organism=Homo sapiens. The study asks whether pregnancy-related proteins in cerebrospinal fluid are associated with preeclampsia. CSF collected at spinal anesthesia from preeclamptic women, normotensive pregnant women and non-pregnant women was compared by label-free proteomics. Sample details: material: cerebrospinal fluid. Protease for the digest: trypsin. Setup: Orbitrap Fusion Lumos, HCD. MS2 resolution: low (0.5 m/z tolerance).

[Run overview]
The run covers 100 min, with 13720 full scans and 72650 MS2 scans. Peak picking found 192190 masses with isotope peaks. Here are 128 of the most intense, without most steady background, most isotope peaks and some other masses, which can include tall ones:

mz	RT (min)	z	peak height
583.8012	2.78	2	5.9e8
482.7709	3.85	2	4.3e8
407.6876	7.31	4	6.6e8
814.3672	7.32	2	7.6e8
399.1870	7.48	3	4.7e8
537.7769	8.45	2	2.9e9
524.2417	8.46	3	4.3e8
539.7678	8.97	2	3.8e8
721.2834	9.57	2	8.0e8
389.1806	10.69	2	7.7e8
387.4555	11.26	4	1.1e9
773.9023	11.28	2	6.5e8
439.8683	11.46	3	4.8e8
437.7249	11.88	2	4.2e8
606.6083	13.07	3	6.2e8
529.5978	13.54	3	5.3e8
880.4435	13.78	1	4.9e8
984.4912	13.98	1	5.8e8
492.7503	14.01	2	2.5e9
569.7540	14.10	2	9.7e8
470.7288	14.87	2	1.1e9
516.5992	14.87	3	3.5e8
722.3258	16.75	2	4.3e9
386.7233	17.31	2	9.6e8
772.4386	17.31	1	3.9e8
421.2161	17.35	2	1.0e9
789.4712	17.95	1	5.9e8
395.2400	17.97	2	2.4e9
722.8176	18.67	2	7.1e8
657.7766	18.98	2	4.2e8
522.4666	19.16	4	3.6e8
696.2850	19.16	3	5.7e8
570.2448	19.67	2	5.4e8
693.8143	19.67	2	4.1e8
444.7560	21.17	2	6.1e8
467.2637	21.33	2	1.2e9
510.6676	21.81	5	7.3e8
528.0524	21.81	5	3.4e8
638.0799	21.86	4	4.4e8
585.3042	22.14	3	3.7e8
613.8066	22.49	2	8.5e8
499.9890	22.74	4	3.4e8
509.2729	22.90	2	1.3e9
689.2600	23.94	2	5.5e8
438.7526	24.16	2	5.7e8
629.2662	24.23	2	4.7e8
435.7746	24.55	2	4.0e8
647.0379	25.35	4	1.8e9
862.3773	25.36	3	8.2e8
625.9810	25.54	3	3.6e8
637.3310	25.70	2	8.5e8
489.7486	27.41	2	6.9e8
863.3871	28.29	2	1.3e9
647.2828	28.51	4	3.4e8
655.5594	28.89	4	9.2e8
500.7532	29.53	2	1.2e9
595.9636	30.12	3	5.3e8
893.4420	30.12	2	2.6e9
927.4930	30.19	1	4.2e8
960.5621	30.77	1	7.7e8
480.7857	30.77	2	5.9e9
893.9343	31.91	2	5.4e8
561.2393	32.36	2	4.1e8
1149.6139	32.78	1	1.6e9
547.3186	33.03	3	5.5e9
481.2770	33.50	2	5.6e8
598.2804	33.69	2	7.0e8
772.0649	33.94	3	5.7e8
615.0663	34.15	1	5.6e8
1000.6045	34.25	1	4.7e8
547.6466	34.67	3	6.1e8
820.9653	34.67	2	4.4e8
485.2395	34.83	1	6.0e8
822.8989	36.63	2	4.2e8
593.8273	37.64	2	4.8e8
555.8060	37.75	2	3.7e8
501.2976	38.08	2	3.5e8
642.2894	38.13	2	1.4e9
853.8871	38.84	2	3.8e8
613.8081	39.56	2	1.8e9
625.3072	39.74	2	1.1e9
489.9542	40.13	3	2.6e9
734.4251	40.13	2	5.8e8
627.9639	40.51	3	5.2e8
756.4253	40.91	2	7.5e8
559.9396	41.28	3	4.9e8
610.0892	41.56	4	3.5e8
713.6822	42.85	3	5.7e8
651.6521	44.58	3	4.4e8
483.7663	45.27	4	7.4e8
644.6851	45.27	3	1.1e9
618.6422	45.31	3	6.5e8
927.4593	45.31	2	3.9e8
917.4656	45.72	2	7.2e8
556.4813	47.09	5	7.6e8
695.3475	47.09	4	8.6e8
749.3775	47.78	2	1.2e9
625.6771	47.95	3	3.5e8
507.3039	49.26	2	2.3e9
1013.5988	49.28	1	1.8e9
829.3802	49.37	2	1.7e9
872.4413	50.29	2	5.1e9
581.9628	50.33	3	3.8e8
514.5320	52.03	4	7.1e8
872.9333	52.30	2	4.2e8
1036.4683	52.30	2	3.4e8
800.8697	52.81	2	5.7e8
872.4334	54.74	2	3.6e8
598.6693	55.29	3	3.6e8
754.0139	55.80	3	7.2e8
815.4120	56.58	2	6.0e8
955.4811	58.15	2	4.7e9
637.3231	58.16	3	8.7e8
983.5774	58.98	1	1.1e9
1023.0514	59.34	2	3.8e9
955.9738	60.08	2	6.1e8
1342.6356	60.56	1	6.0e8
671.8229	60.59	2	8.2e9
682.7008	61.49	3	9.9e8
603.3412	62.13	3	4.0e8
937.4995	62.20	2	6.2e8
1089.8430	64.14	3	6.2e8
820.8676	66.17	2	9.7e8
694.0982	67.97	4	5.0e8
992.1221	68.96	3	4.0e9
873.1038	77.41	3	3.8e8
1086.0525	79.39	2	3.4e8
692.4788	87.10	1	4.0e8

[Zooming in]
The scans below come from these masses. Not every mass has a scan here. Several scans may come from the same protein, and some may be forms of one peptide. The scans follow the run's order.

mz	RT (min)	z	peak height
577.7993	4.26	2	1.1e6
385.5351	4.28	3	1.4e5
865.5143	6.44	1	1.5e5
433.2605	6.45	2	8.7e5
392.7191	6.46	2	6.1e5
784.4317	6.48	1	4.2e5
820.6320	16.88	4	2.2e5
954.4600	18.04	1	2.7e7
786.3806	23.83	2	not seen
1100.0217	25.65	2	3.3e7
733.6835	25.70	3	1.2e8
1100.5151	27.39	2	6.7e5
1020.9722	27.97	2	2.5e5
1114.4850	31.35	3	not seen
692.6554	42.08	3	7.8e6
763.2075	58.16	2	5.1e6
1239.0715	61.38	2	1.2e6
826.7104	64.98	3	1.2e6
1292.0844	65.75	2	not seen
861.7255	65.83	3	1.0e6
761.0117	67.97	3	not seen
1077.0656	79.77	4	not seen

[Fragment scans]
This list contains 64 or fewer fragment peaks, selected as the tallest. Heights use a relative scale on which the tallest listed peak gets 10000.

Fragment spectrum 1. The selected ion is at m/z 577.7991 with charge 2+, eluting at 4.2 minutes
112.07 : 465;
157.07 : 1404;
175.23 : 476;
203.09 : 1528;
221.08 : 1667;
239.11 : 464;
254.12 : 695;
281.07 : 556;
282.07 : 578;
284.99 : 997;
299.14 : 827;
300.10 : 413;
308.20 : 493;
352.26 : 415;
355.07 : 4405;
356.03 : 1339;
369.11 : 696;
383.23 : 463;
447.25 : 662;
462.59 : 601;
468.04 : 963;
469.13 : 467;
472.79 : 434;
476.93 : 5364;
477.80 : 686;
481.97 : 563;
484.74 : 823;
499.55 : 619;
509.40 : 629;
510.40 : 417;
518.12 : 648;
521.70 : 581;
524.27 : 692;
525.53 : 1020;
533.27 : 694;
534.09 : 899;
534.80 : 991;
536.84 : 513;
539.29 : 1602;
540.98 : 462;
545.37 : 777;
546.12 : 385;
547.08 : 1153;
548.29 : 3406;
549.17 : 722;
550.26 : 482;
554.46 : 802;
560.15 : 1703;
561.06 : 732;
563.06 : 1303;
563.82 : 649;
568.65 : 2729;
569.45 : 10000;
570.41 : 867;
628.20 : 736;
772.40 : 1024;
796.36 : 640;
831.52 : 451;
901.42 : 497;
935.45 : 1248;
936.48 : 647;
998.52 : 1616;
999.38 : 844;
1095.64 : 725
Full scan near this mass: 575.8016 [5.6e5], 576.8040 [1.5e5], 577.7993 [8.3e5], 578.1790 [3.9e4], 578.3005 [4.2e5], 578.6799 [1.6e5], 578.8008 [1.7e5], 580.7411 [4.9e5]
Peptide candidates:
1. RPEASSPARPS 0.99
What each peak is: 203.09 = y2; 772.40 = y8; 901.42 = y9; 998.52 = y10; 254.12 = b2; 383.23 = b3; 628.20 = b6; 796.36 = b8; 476.93 = b9^2; 525.53 = b10^2; 509.40 = y5-H2O; 524.27 = b5-NH3; 935.45 = b9-NH3; 355.07 = a3; 568.65 = p-H2O^2; 936.48 = b9-NH3 isotope; 999.38 = y10 isotope

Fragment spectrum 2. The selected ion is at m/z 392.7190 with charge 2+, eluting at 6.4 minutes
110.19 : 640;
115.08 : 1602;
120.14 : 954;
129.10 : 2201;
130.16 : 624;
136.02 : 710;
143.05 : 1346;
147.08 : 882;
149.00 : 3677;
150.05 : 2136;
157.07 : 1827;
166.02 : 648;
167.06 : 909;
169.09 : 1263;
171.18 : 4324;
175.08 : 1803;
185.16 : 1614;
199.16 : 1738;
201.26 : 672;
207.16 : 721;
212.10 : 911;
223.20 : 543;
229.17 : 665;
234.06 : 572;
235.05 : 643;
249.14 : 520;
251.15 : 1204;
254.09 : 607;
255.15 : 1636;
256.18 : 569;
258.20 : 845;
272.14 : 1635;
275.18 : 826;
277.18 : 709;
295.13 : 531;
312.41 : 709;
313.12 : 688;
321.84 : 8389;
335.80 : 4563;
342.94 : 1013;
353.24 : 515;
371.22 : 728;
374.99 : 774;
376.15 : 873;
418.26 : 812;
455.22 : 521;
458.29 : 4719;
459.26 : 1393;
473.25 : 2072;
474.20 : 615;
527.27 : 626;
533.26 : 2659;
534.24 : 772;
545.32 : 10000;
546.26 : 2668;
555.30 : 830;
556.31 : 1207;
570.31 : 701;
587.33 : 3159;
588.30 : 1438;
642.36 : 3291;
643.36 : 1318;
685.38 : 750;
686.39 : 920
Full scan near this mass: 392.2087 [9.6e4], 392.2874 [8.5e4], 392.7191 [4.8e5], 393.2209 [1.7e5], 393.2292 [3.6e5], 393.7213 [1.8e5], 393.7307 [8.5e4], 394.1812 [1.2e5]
Peptide candidates:
1. AAPSSVPR 0.99
What each peak is: 175.08 = y1; 272.14 = y2; 371.22 = y3; 458.29 = y4; 545.32 = y5; 642.36 = y6; 321.84 = y6^2; 143.05 = b2; 157.07 = y1-H2O; 254.09 = y2-H2O; 255.15 = y2-NH3; 353.24 = y3-H2O; 527.27 = y5-H2O; 115.08 = a2; 212.10 = a3; 459.26 = y4 isotope; 546.26 = y5 isotope; 643.36 = y6 isotope

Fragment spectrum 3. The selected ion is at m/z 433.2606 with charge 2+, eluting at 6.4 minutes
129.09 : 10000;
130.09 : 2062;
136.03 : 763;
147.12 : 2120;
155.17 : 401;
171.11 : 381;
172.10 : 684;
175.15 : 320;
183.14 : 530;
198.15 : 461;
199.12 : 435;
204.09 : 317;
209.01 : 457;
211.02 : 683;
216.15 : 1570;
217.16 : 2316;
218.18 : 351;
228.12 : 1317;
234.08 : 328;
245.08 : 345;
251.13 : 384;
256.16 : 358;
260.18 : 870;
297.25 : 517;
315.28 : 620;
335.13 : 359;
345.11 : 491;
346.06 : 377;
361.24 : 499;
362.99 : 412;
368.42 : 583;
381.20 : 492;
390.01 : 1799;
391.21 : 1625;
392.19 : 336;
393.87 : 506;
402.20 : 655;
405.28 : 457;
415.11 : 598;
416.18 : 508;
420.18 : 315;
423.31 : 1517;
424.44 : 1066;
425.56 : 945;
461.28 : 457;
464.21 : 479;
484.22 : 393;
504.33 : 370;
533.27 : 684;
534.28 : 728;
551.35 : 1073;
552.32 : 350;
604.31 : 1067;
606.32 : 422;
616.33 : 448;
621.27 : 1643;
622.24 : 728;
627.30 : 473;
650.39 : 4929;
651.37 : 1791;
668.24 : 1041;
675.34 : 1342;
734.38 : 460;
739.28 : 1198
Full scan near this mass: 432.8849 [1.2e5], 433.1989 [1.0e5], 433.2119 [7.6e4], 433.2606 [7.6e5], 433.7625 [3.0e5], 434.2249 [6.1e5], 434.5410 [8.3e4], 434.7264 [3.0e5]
Peptide candidates:
1. SKVQYLK 0.99
What each peak is: 147.12 = y1; 260.18 = y2; 423.31 = y3; 551.35 = y4; 650.39 = y5; 390.01 = y6^2; 216.15 = b2; 315.28 = b3; 606.32 = b5; 129.09 = y1-H2O; 405.28 = y3-H2O; 534.28 = y4-NH3; 198.15 = b2-H2O; 297.25 = b3-H2O; 136.03 = imm. Y; 552.32 = y4 isotope; 651.37 = y5 isotope

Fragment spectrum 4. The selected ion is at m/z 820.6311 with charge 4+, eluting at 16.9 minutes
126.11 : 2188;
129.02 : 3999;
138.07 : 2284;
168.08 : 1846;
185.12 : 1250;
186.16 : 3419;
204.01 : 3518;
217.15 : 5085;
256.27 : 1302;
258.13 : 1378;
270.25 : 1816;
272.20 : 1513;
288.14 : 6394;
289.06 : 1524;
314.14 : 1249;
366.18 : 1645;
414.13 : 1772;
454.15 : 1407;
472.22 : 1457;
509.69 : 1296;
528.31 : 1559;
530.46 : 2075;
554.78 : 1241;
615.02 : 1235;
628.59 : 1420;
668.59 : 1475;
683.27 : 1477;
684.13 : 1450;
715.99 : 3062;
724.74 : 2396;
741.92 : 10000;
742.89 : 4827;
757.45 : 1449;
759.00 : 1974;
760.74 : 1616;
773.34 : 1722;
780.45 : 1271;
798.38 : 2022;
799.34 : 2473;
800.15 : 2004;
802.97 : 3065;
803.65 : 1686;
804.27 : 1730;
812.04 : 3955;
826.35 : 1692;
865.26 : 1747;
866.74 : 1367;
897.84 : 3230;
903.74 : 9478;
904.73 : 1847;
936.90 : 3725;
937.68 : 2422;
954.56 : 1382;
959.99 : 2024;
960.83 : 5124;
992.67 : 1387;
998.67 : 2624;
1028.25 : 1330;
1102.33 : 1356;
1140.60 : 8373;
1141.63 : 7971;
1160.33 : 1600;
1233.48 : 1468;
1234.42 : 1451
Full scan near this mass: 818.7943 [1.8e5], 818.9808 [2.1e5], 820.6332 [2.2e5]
Peptide candidates:
1. SEALAVDGAGKPGAEEAQDPEGKGEQEHSQ(+0.98)QK picked at isotope +1 0.85
What each peak is: 138.07 = y2^2; 757.45 = y6; 1028.25 = y18^2; 1140.60 = y21^2; 803.65 = y22^3; 1233.48 = y23^2; 865.26 = y25^3; 903.74 = y26^3; 936.90 = y27^3; 217.15 = b2; 288.14 = b3; 472.22 = b5; 741.92 = b16^2; 129.02 = y1-H2O; 258.13 = y2-NH3; 454.15 = b5-H2O

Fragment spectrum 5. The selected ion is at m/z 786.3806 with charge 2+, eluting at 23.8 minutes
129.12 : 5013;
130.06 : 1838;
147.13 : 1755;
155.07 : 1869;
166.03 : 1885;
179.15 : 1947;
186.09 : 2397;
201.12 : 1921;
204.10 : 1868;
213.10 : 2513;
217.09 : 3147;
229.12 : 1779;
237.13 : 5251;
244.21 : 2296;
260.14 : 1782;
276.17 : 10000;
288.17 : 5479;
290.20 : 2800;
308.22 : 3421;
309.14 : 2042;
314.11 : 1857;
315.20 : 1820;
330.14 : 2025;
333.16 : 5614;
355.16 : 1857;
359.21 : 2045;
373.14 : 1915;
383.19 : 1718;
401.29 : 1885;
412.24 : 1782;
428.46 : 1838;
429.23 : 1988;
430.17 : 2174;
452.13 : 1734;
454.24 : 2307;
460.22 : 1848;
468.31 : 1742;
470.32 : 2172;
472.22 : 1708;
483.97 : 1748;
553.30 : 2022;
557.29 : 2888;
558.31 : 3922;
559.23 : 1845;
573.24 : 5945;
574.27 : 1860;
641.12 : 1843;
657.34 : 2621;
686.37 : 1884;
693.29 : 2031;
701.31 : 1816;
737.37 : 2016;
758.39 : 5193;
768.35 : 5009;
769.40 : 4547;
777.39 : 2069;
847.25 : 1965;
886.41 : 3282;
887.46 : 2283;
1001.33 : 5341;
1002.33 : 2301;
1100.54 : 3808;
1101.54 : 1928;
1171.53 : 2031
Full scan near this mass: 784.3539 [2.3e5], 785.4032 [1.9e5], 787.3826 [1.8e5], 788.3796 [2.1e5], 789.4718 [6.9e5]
Peptide candidates:
1. SEALAVDGAGKPGAEEA 0.99
What each peak is: 573.24 = y6; 701.31 = y7; 758.39 = y8; 886.41 = y10; 1001.33 = y11; 1100.54 = y12; 1171.53 = y13; 217.09 = b2; 288.17 = b3; 401.29 = b4; 472.22 = b5; 686.37 = b7; 201.12 = y2-H2O; 330.14 = y3-H2O; 383.19 = b4-H2O; 454.24 = b5-H2O; 553.30 = b6-H2O; 260.14 = a3; 373.14 = a4; 777.39 = p-H2O^2; 574.27 = y6 isotope; 887.46 = y10 isotope; 1002.33 = y11 isotope; 1101.54 = y12 isotope

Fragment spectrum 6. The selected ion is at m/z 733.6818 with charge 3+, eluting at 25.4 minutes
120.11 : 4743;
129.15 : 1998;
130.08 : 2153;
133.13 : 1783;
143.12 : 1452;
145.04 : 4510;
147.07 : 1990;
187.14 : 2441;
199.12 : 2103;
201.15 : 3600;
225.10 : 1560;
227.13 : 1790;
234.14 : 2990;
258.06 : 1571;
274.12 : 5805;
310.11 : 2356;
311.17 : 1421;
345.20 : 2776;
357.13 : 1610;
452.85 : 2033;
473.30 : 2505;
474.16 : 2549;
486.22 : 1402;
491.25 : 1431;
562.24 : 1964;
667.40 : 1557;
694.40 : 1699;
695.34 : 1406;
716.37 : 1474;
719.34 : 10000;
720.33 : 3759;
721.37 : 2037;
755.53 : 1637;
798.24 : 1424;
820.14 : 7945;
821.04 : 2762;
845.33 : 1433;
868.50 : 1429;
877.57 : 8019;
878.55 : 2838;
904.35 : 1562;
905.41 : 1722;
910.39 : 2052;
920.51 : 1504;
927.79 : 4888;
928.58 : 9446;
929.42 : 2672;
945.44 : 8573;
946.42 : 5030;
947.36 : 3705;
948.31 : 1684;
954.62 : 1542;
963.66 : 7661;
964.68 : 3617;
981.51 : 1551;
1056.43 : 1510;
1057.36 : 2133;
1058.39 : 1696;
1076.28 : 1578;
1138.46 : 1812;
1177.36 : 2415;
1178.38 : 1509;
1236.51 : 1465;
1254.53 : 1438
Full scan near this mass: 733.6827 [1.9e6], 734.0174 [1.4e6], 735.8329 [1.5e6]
Peptide candidates:
1. SGEATDGARPQALPEPMQESK 0.99
What each peak is: 147.07 = y1; 234.14 = y2; 491.25 = y4; 719.34 = y6; 945.44 = y8; 820.14 = y15^2; 877.57 = y16^2; 927.79 = y17^2; 963.66 = y18^2; 1056.43 = y20^2; 145.04 = b2; 274.12 = b3; 845.33 = b9; 1254.53 = b13; 129.15 = y1-H2O; 130.08 = y1-NH3; 868.50 = y16-H2O^2; 954.62 = y18-H2O^2; 562.24 = b12-H2O^2; 667.40 = b14-H2O^2; 345.20 = b4 or y3-H2O; 473.30 = y8^2 or y4-H2O; 720.33 = y6 isotope; 946.42 = y8 isotope

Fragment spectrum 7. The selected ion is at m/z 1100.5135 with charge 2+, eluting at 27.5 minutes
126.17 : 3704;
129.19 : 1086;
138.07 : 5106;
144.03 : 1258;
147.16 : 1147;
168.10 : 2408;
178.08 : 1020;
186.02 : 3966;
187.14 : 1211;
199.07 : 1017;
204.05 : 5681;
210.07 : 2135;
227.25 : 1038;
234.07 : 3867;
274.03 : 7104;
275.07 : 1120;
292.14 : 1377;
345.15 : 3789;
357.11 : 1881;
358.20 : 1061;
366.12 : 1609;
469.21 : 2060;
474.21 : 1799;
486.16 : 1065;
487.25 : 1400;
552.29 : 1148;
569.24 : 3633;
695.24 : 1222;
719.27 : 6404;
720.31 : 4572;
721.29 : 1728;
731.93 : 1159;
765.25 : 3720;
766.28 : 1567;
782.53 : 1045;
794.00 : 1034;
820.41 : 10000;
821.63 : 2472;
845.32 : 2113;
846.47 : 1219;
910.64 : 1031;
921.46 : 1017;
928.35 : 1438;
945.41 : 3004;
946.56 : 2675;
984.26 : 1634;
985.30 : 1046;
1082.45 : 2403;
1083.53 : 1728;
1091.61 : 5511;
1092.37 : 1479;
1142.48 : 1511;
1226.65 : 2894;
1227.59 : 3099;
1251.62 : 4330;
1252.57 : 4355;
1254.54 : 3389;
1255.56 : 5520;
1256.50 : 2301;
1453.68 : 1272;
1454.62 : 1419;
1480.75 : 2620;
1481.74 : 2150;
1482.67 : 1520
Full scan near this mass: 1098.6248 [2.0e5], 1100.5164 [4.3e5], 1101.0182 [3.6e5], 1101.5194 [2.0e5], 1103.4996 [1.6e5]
Against scan 6, this peptide measures about 0.99 Da heavier. The peaks in common include scan 6's b3, b9, y1, y2, y6, y8 and y15^2.
Peptide candidates:
1. SGEATDGARPQ(+0.98)ALPEPMQESK 0.80
What each peak is: 147.16 = y1; 234.07 = y2; 719.27 = y6; 945.41 = y8; 820.41 = y15^2; 274.03 = b3; 345.15 = b4; 845.32 = b9; 1142.48 = b12; 1255.56 = b13; 474.21 = y4-NH3; 1453.68 = a15; 928.35 = y8-NH3 or y17^2; 1091.61 = p-H2O^2; 846.47 = b9 isotope; 1256.50 = b13 isotope

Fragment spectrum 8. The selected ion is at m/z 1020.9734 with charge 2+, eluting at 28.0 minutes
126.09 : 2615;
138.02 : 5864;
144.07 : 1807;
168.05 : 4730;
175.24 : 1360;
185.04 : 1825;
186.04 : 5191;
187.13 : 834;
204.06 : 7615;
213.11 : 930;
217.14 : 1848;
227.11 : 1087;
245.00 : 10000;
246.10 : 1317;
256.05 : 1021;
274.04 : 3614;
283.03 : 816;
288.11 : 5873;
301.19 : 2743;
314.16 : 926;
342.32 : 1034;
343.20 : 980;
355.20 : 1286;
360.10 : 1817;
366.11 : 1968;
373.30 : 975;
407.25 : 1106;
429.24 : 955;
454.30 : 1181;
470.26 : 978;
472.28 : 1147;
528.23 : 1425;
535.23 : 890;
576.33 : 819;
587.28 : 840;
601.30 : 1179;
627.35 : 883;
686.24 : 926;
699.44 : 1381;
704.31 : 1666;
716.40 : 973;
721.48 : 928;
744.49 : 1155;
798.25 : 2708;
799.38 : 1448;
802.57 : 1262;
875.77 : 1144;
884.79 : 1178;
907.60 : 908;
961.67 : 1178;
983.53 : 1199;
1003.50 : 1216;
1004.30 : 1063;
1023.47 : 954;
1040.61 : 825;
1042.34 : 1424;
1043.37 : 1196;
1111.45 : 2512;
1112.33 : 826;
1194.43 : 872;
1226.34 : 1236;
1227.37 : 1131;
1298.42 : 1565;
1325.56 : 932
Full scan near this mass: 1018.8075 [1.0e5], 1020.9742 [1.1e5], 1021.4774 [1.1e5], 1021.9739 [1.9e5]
Against scan 5, this peptide measures about 469.19 Da heavier. Shared peaks include scan 5's b2, b3, b5 and b7. Moved by the same mass: scan 5's y6 to 1042.34 (y10 here).
Peptide candidates:
1. SEALAVDGAGKPGAEEAQDPE 0.90
What each peak is: 245.00 = y2; 360.10 = y3; 1042.34 = y10; 1298.42 = y13; 217.14 = b2; 288.11 = b3; 472.28 = b5; 686.24 = b7; 227.11 = y2-H2O; 454.30 = b5-H2O; 373.30 = a4; 1043.37 = y10 isotope

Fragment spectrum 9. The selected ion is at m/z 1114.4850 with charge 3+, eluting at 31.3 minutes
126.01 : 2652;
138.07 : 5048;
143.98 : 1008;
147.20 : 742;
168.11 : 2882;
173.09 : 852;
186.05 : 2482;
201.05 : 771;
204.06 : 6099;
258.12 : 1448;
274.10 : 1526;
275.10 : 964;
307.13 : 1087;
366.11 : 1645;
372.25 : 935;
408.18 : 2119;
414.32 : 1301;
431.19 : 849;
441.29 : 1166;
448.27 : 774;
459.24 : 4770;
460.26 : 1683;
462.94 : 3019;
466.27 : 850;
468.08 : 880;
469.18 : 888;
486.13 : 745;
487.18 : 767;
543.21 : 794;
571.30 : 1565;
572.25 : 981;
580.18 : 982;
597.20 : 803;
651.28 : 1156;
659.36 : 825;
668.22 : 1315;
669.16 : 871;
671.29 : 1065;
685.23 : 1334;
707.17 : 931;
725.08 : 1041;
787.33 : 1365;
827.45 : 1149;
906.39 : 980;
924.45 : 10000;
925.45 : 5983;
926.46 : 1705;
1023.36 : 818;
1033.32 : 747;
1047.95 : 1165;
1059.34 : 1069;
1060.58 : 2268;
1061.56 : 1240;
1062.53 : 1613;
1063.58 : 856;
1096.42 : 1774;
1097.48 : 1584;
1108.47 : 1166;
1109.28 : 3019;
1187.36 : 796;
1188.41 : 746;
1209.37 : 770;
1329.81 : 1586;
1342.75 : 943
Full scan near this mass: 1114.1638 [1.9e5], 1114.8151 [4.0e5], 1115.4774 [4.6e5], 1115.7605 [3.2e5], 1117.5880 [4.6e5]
Peptide candidates:
1. AEGNNQAPGEEEEEEEEATNTHPPASLPSQK with a sodium ion in place of a proton (+21.982 Da) (unlocalised) 0.90
What each peak is: 147.20 = y1; 138.07 = y2^2; 459.24 = y4; 659.36 = y6; 827.45 = y8; 414.32 = y8^2; 924.45 = y9; 462.94 = y9^2; 1061.56 = y10; 725.08 = y14^2; 1187.36 = y21^2; 201.05 = b2; 258.12 = b3; 372.25 = b4; 486.13 = b5; 685.23 = b7; 1033.32 = b19^2; 1209.37 = b22^2; 441.29 = y4-H2O; 468.08 = b5-H2O; 469.18 = b5-NH3; 597.20 = b6-NH3; 668.22 = b7-NH3; 173.09 = a2; 1047.95 = y19^2 or y29^3; 1108.47 = p-H2O^3; 460.26 = y4 isotope; 925.45 = y9 isotope

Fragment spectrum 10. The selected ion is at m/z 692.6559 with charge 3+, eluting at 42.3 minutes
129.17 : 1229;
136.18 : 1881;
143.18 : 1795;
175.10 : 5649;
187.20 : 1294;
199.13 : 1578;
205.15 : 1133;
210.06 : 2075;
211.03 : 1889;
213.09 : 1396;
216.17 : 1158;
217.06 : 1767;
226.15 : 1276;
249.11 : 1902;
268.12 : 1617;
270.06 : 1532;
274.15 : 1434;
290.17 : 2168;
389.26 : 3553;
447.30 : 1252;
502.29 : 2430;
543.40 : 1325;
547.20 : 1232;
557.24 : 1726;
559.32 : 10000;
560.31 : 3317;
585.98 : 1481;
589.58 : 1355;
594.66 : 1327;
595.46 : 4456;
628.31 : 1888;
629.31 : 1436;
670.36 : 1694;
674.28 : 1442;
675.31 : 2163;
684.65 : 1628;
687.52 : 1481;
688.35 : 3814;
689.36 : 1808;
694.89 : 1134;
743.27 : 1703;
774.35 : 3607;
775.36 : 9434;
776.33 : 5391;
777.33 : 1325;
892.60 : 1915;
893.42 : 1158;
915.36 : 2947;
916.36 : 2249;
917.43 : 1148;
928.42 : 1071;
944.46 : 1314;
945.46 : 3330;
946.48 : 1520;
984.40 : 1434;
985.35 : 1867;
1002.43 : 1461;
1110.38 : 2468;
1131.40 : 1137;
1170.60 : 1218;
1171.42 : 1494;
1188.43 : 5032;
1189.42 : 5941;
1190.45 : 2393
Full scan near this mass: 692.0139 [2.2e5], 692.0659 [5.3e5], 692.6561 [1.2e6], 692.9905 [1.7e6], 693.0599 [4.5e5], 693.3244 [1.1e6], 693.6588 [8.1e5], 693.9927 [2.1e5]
Peptide candidates:
1. YPGPQAEGDSEGLSQ(+0.98)GLVDR 0.40
What each peak is: 175.10 = y1; 290.17 = y2; 389.26 = y3; 502.29 = y4; 559.32 = y5; 688.35 = y6; 775.36 = y7; 945.46 = y9; 743.27 = b7; 915.36 = b9; 1002.43 = b10; 1131.40 = b11; 1188.43 = b12; 594.66 = b12^2; 694.89 = b14^2; 670.36 = y6-H2O; 928.42 = y9-NH3; 984.40 = b10-H2O; 557.24 = b11-H2O^2; 560.31 = y5 isotope; 689.36 = y6 isotope; 776.33 = y7 isotope; 946.48 = y9 isotope

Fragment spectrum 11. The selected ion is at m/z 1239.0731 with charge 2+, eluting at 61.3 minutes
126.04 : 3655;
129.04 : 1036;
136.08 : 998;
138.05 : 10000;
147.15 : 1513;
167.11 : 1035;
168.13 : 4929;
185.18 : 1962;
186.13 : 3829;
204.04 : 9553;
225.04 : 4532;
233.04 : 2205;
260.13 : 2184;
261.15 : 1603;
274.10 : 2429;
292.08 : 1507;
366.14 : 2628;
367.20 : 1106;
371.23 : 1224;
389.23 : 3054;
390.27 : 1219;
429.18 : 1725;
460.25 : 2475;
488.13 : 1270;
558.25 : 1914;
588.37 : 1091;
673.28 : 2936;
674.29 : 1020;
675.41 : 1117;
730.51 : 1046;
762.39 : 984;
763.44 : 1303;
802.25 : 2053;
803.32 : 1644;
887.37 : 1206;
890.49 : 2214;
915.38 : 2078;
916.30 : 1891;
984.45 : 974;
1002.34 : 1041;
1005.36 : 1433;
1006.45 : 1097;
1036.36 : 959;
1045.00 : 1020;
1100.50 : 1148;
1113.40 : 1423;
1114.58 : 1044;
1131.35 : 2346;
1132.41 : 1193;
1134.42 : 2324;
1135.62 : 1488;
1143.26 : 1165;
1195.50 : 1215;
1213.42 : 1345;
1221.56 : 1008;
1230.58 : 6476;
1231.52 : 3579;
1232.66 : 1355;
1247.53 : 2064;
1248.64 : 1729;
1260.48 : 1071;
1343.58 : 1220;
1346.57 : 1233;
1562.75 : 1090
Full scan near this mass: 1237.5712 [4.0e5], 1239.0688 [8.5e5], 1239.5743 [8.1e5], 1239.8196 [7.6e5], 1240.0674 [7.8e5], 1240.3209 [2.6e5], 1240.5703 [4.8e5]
Peptide candidates:
1. HSGFEDELSEVLEN(+0.98)QSSQAELK 0.85
2. HSGFEDELSEVLENQ(+0.98)SSQAELK 0.10
Localization is not certain.
What each peak is, assuming the first: 147.15 = y1; 260.13 = y2; 389.23 = y3; 460.25 = y4; 588.37 = y5; 675.41 = y6; 762.39 = y7; 890.49 = y8; 1005.36 = y9; 1134.42 = y10; 1247.53 = y11; 1346.57 = y12; 1562.75 = y14; 225.04 = b2; 429.18 = b4; 558.25 = b5; 673.28 = b6; 802.25 = b7; 915.38 = b8; 1002.34 = b9; 1131.35 = b10; 1343.58 = b12; 1045.00 = b19^2; 129.04 = y1-H2O; 371.23 = y3-H2O; 984.45 = b9-H2O; 1113.40 = b10-H2O; 887.37 = a8; 674.29 = b6 isotope; 1006.45 = y9 isotope; 1114.58 = b10-H2O isotope; 1132.41 = b10 isotope; 1135.62 = y10 isotope; 1248.64 = y11 isotope

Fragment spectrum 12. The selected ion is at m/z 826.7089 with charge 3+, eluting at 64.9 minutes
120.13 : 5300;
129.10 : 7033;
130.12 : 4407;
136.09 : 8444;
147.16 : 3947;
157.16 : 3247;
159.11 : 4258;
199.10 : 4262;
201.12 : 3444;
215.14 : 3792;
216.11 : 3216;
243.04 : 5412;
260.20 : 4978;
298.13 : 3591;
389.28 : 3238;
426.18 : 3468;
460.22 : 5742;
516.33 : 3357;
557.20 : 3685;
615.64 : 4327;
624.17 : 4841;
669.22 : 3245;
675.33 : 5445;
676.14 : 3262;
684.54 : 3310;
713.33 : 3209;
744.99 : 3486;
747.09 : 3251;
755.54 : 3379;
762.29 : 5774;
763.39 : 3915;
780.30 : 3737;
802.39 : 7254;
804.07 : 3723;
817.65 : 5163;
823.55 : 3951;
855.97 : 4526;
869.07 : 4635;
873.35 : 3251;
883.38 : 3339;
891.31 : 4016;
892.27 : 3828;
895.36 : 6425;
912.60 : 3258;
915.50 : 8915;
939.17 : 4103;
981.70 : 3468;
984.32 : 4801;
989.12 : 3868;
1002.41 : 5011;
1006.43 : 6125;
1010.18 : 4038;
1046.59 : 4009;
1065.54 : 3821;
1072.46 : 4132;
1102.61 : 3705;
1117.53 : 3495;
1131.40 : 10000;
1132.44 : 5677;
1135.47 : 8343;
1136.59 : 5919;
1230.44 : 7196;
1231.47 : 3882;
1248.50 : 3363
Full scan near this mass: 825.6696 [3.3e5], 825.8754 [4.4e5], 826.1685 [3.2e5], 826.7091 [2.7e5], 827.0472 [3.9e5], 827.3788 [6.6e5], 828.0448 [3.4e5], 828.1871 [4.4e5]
Peptide candidates:
1. HSGFEDELSEVLEN(+0.98)Q(+0.98)SSQAELK 0.45
2. HSGFEDELSEVLEN(+0.98)QSSQ(+0.98)AELK 0.45
3. HSGFEDELSEVLENQ(+0.98)SSQ(+0.98)AELK 0.10
Localization is not certain.
What each peak is, assuming the first: 147.16 = y1; 260.20 = y2; 389.28 = y3; 460.22 = y4; 675.33 = y6; 762.29 = y7; 891.31 = y8; 1006.43 = y9; 1135.47 = y10; 1248.50 = y11; 215.14 = b4^2; 1002.41 = b9; 1131.40 = b10; 1230.44 = b11; 615.64 = b11^2; 1010.18 = b18^2; 129.10 = y1-H2O; 120.13 = imm. F; 1132.44 = b10 isotope; 1136.59 = y10 isotope; 1231.47 = b11 isotope

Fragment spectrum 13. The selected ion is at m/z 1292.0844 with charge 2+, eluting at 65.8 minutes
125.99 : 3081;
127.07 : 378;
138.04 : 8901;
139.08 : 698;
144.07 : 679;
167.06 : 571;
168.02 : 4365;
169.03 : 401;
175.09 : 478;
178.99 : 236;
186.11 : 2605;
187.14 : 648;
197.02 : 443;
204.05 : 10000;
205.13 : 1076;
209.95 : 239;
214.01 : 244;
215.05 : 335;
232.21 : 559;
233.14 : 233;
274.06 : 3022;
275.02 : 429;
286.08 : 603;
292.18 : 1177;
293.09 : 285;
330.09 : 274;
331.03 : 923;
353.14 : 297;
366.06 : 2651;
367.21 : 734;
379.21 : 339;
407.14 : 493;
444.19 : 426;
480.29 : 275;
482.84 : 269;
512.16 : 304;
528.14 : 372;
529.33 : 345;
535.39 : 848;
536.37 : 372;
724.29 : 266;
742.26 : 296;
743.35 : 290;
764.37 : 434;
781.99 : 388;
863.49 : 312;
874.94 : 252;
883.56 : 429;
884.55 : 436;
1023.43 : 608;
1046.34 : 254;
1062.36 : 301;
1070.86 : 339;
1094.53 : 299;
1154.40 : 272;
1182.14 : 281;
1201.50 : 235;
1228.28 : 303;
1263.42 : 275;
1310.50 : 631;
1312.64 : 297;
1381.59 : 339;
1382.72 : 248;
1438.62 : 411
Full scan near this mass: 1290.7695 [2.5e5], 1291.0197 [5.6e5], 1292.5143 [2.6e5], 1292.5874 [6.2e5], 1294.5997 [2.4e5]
Peptide candidates:
1. LGC(+57.02)LLEEGLC(+57.02)GASEAC(+57.02)VNDGVFGR 0.90
What each peak is: 175.09 = y1; 232.21 = y2; 379.21 = y3; 535.39 = y5; 764.37 = y7; 863.49 = y8; 1023.43 = y9; 1094.53 = y10; 1310.50 = y12; 1381.59 = y13; 1438.62 = y14; 331.03 = b3; 444.19 = b4; 214.01 = y2-H2O; 215.05 = y2-NH3; 536.37 = y5 isotope; 1382.72 = y13 isotope

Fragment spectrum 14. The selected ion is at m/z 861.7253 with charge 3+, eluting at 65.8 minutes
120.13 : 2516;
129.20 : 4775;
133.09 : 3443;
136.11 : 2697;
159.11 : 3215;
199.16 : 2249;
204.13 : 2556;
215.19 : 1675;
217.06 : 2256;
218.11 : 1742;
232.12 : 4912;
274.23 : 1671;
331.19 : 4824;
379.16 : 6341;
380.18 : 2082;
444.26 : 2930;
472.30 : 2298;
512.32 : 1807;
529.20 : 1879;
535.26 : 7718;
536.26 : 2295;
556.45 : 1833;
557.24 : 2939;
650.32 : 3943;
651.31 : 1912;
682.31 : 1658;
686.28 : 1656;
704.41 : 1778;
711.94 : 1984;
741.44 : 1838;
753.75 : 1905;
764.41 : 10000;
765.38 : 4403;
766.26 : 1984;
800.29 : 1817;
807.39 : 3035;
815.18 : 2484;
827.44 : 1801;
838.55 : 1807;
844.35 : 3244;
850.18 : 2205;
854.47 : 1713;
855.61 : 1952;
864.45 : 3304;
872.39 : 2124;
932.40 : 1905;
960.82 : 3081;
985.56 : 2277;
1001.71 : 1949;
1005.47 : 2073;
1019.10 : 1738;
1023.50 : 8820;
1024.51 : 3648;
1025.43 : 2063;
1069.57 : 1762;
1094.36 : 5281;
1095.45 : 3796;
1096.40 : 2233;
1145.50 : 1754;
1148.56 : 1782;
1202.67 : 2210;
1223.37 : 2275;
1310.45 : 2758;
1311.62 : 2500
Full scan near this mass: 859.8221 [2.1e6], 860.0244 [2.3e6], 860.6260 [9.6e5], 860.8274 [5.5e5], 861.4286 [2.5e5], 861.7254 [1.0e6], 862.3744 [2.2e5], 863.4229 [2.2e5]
The same neutral mass as scan 13, in a different charge state and at about the same time. Shared peaks include that scan's b4, y2, y3, y5, y7, y9, y10 and y12.
Peptide candidates:
1. LGC(+57.02)LLEEGLC(+57.02)GASEAC(+57.02)VNDGVFGR 0.99
What each peak is: 232.12 = y2; 379.16 = y3; 535.26 = y5; 650.32 = y6; 764.41 = y7; 1023.50 = y9; 512.32 = y9^2; 1094.36 = y10; 1310.45 = y12; 800.29 = y15^2; 331.19 = b3; 444.26 = b4; 557.24 = b5; 686.28 = b6; 872.39 = b8; 985.56 = b9; 1145.50 = b10; 1202.67 = b11; 215.19 = y2-NH3; 682.31 = y13-H2O^2; 854.47 = b8-H2O; 120.13 = imm. F; 380.18 = y3 isotope; 536.26 = y5 isotope; 651.31 = y6 isotope; 765.38 = y7 isotope; 1024.51 = y9 isotope; 1095.45 = y10 isotope; 1311.62 = y12 isotope

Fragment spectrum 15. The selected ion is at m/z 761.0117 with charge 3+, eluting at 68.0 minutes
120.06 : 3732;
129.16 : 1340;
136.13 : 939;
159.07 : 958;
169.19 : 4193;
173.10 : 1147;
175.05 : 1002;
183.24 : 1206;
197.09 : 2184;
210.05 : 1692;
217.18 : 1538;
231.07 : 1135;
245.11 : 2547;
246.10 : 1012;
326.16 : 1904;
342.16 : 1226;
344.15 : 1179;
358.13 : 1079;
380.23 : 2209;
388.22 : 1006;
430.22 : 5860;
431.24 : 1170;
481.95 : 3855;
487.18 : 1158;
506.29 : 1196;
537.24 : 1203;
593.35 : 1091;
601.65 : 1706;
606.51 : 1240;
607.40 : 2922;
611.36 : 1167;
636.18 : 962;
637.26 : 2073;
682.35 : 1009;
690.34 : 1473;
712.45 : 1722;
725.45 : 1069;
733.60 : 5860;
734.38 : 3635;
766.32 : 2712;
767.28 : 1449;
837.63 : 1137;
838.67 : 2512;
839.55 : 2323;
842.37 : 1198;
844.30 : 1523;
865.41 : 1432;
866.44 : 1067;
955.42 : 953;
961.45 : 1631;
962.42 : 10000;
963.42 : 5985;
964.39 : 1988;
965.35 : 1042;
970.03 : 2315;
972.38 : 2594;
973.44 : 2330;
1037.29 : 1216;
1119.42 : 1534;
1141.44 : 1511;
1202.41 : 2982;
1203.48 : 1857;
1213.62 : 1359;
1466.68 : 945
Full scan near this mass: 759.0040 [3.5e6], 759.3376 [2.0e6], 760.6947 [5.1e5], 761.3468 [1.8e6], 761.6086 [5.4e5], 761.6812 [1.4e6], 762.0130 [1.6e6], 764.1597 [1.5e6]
Peptide candidates:
1. DSFHLDEQFTVPVEMMQ(+0.98)AR 0.95
What each peak is: 506.29 = y4; 637.26 = y5; 766.32 = y6; 865.41 = y7; 962.42 = y8; 481.95 = y8^2; 487.18 = b4; 844.30 = b7; 972.38 = b8; 1119.42 = b9; 955.42 = b8-NH3; 175.05 = y1 or a2; 358.13 = b6^2 or y3-NH3; 120.06 = imm. F; 767.28 = y6 isotope; 963.42 = y8 isotope

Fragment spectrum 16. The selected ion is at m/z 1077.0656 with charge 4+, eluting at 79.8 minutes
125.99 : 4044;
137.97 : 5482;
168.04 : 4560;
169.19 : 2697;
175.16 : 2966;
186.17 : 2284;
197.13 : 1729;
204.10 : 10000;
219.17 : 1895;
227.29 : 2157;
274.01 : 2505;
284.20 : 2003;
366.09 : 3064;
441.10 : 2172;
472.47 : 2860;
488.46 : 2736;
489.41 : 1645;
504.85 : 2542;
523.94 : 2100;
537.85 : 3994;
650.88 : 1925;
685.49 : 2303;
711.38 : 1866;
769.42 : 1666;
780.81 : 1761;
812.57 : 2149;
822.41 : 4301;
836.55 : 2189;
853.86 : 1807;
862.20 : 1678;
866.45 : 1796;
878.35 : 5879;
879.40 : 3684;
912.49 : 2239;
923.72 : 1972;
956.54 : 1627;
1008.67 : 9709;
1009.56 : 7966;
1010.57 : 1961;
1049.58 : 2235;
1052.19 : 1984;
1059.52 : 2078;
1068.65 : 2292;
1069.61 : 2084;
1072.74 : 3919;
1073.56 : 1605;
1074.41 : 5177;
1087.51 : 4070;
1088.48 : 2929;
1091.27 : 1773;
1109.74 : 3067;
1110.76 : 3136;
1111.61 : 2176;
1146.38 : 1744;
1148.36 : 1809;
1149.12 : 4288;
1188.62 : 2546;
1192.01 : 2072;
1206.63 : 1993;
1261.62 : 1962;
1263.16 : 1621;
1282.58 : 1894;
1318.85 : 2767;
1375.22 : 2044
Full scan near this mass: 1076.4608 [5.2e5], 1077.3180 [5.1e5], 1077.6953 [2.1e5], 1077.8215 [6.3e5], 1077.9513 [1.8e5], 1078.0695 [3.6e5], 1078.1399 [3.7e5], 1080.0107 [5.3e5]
Peptide candidates:
1. TRYEDVNPVLLSGPEAPWRDPELLEGTC(+57.02)TPVQLVALIR picked at isotope +1 0.60
2. TRYEDVNPVLLSGPEAPWR(+0.98)DPELLEGTC(+57.02)TPVQLVALIR 0.10
3. TRYEDVN(+0.98)PVLLSGPEAPWRDPELLEGTC(+57.02)TPVQLVALIR 0.10
What each peak is, assuming the first: 175.16 = y1; 472.47 = y4; 812.57 = y7; 1008.67 = y9; 504.85 = y9^2; 1109.74 = y10; 956.54 = y17^2; 1110.76 = y30^3; 878.35 = b7; 488.46 = b8^2; 1074.41 = b9; 537.85 = b9^2; 650.88 = b11^2; 1091.27 = b19^2; 1261.62 = b22^2; 1282.58 = y22^2 or b11-H2O; 879.40 = b7 isotope; 1009.56 = y9 isotope

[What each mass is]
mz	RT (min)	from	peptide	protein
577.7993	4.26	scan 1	RPEASSPARPS	PTPRN2
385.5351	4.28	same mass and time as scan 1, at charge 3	RPEASSPARPS	PTPRN2
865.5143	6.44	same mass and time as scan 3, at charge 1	SKVQYLK	CHI3L1
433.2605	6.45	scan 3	SKVQYLK	CHI3L1
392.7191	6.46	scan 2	AAPSSVPR	PTPRN2
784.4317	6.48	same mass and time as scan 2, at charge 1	AAPSSVPR	PTPRN2
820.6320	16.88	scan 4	SEALAVDGAGKPGAEEAQDPEGKGEQEHSQ(+0.98)QK picked at isotope +1	CHGA
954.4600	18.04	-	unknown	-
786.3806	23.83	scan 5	SEALAVDGAGKPGAEEA	CHGA
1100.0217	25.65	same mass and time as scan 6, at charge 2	SGEATDGARPQALPEPMQESK	CHGA
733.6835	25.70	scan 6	SGEATDGARPQALPEPMQESK	CHGA
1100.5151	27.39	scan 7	SGEATDGARPQ(+0.98)ALPEPMQESK (uncertain)	CHGA, if the peptide is right
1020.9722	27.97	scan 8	SEALAVDGAGKPGAEEAQDPE	CHGA
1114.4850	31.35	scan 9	AEGNNQAPGEEEEEEEEATNTHPPASLPSQK plus a sodium ion in place of a proton (+21.982 Da), site not determined	CHGA
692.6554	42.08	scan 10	YPGPQAEGDSEGLSQ(+0.98)GLVDR (only a guess)	CHGA, if the peptide is right
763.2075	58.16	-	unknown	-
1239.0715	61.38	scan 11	HSGFEDELSEVLEN(+0.98)QSSQAELK (site uncertain)	CHGA
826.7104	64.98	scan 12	HSGFEDELSEVLEN(+0.98)Q(+0.98)SSQAELK (site uncertain)	CHGA
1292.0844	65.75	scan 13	LGC(+57.02)LLEEGLC(+57.02)GASEAC(+57.02)VNDGVFGR	PTPRN2
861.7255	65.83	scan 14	LGC(+57.02)LLEEGLC(+57.02)GASEAC(+57.02)VNDGVFGR	PTPRN2
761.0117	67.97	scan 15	DSFHLDEQFTVPVEMMQ(+0.98)AR	SERPINF2
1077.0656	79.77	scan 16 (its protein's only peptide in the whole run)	TRYEDVNPVLLSGPEAPWRDPELLEGTC(+57.02)TPVQLVALIR picked at isotope +1 (uncertain)	MINPP1, if the peptide is right (rests on one peptide)

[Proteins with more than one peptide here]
- Scans 1, 2, 13 and 14: 3 peptides of Receptor-type tyrosine-protein phosphatase N2 (PTPRN2, Q92932). These scans cover residues 22-29, 37-60 and 119-129 of its 1015 residues.
- Scans 4, 5, 6, 8, 9, 11 and 12: 6 peptides of Chromogranin-A (CHGA, P10645). These scans cover residues 97-118, 142-193 and 272-303 of its 457 residues. Scans 7 and 10 may belong here too.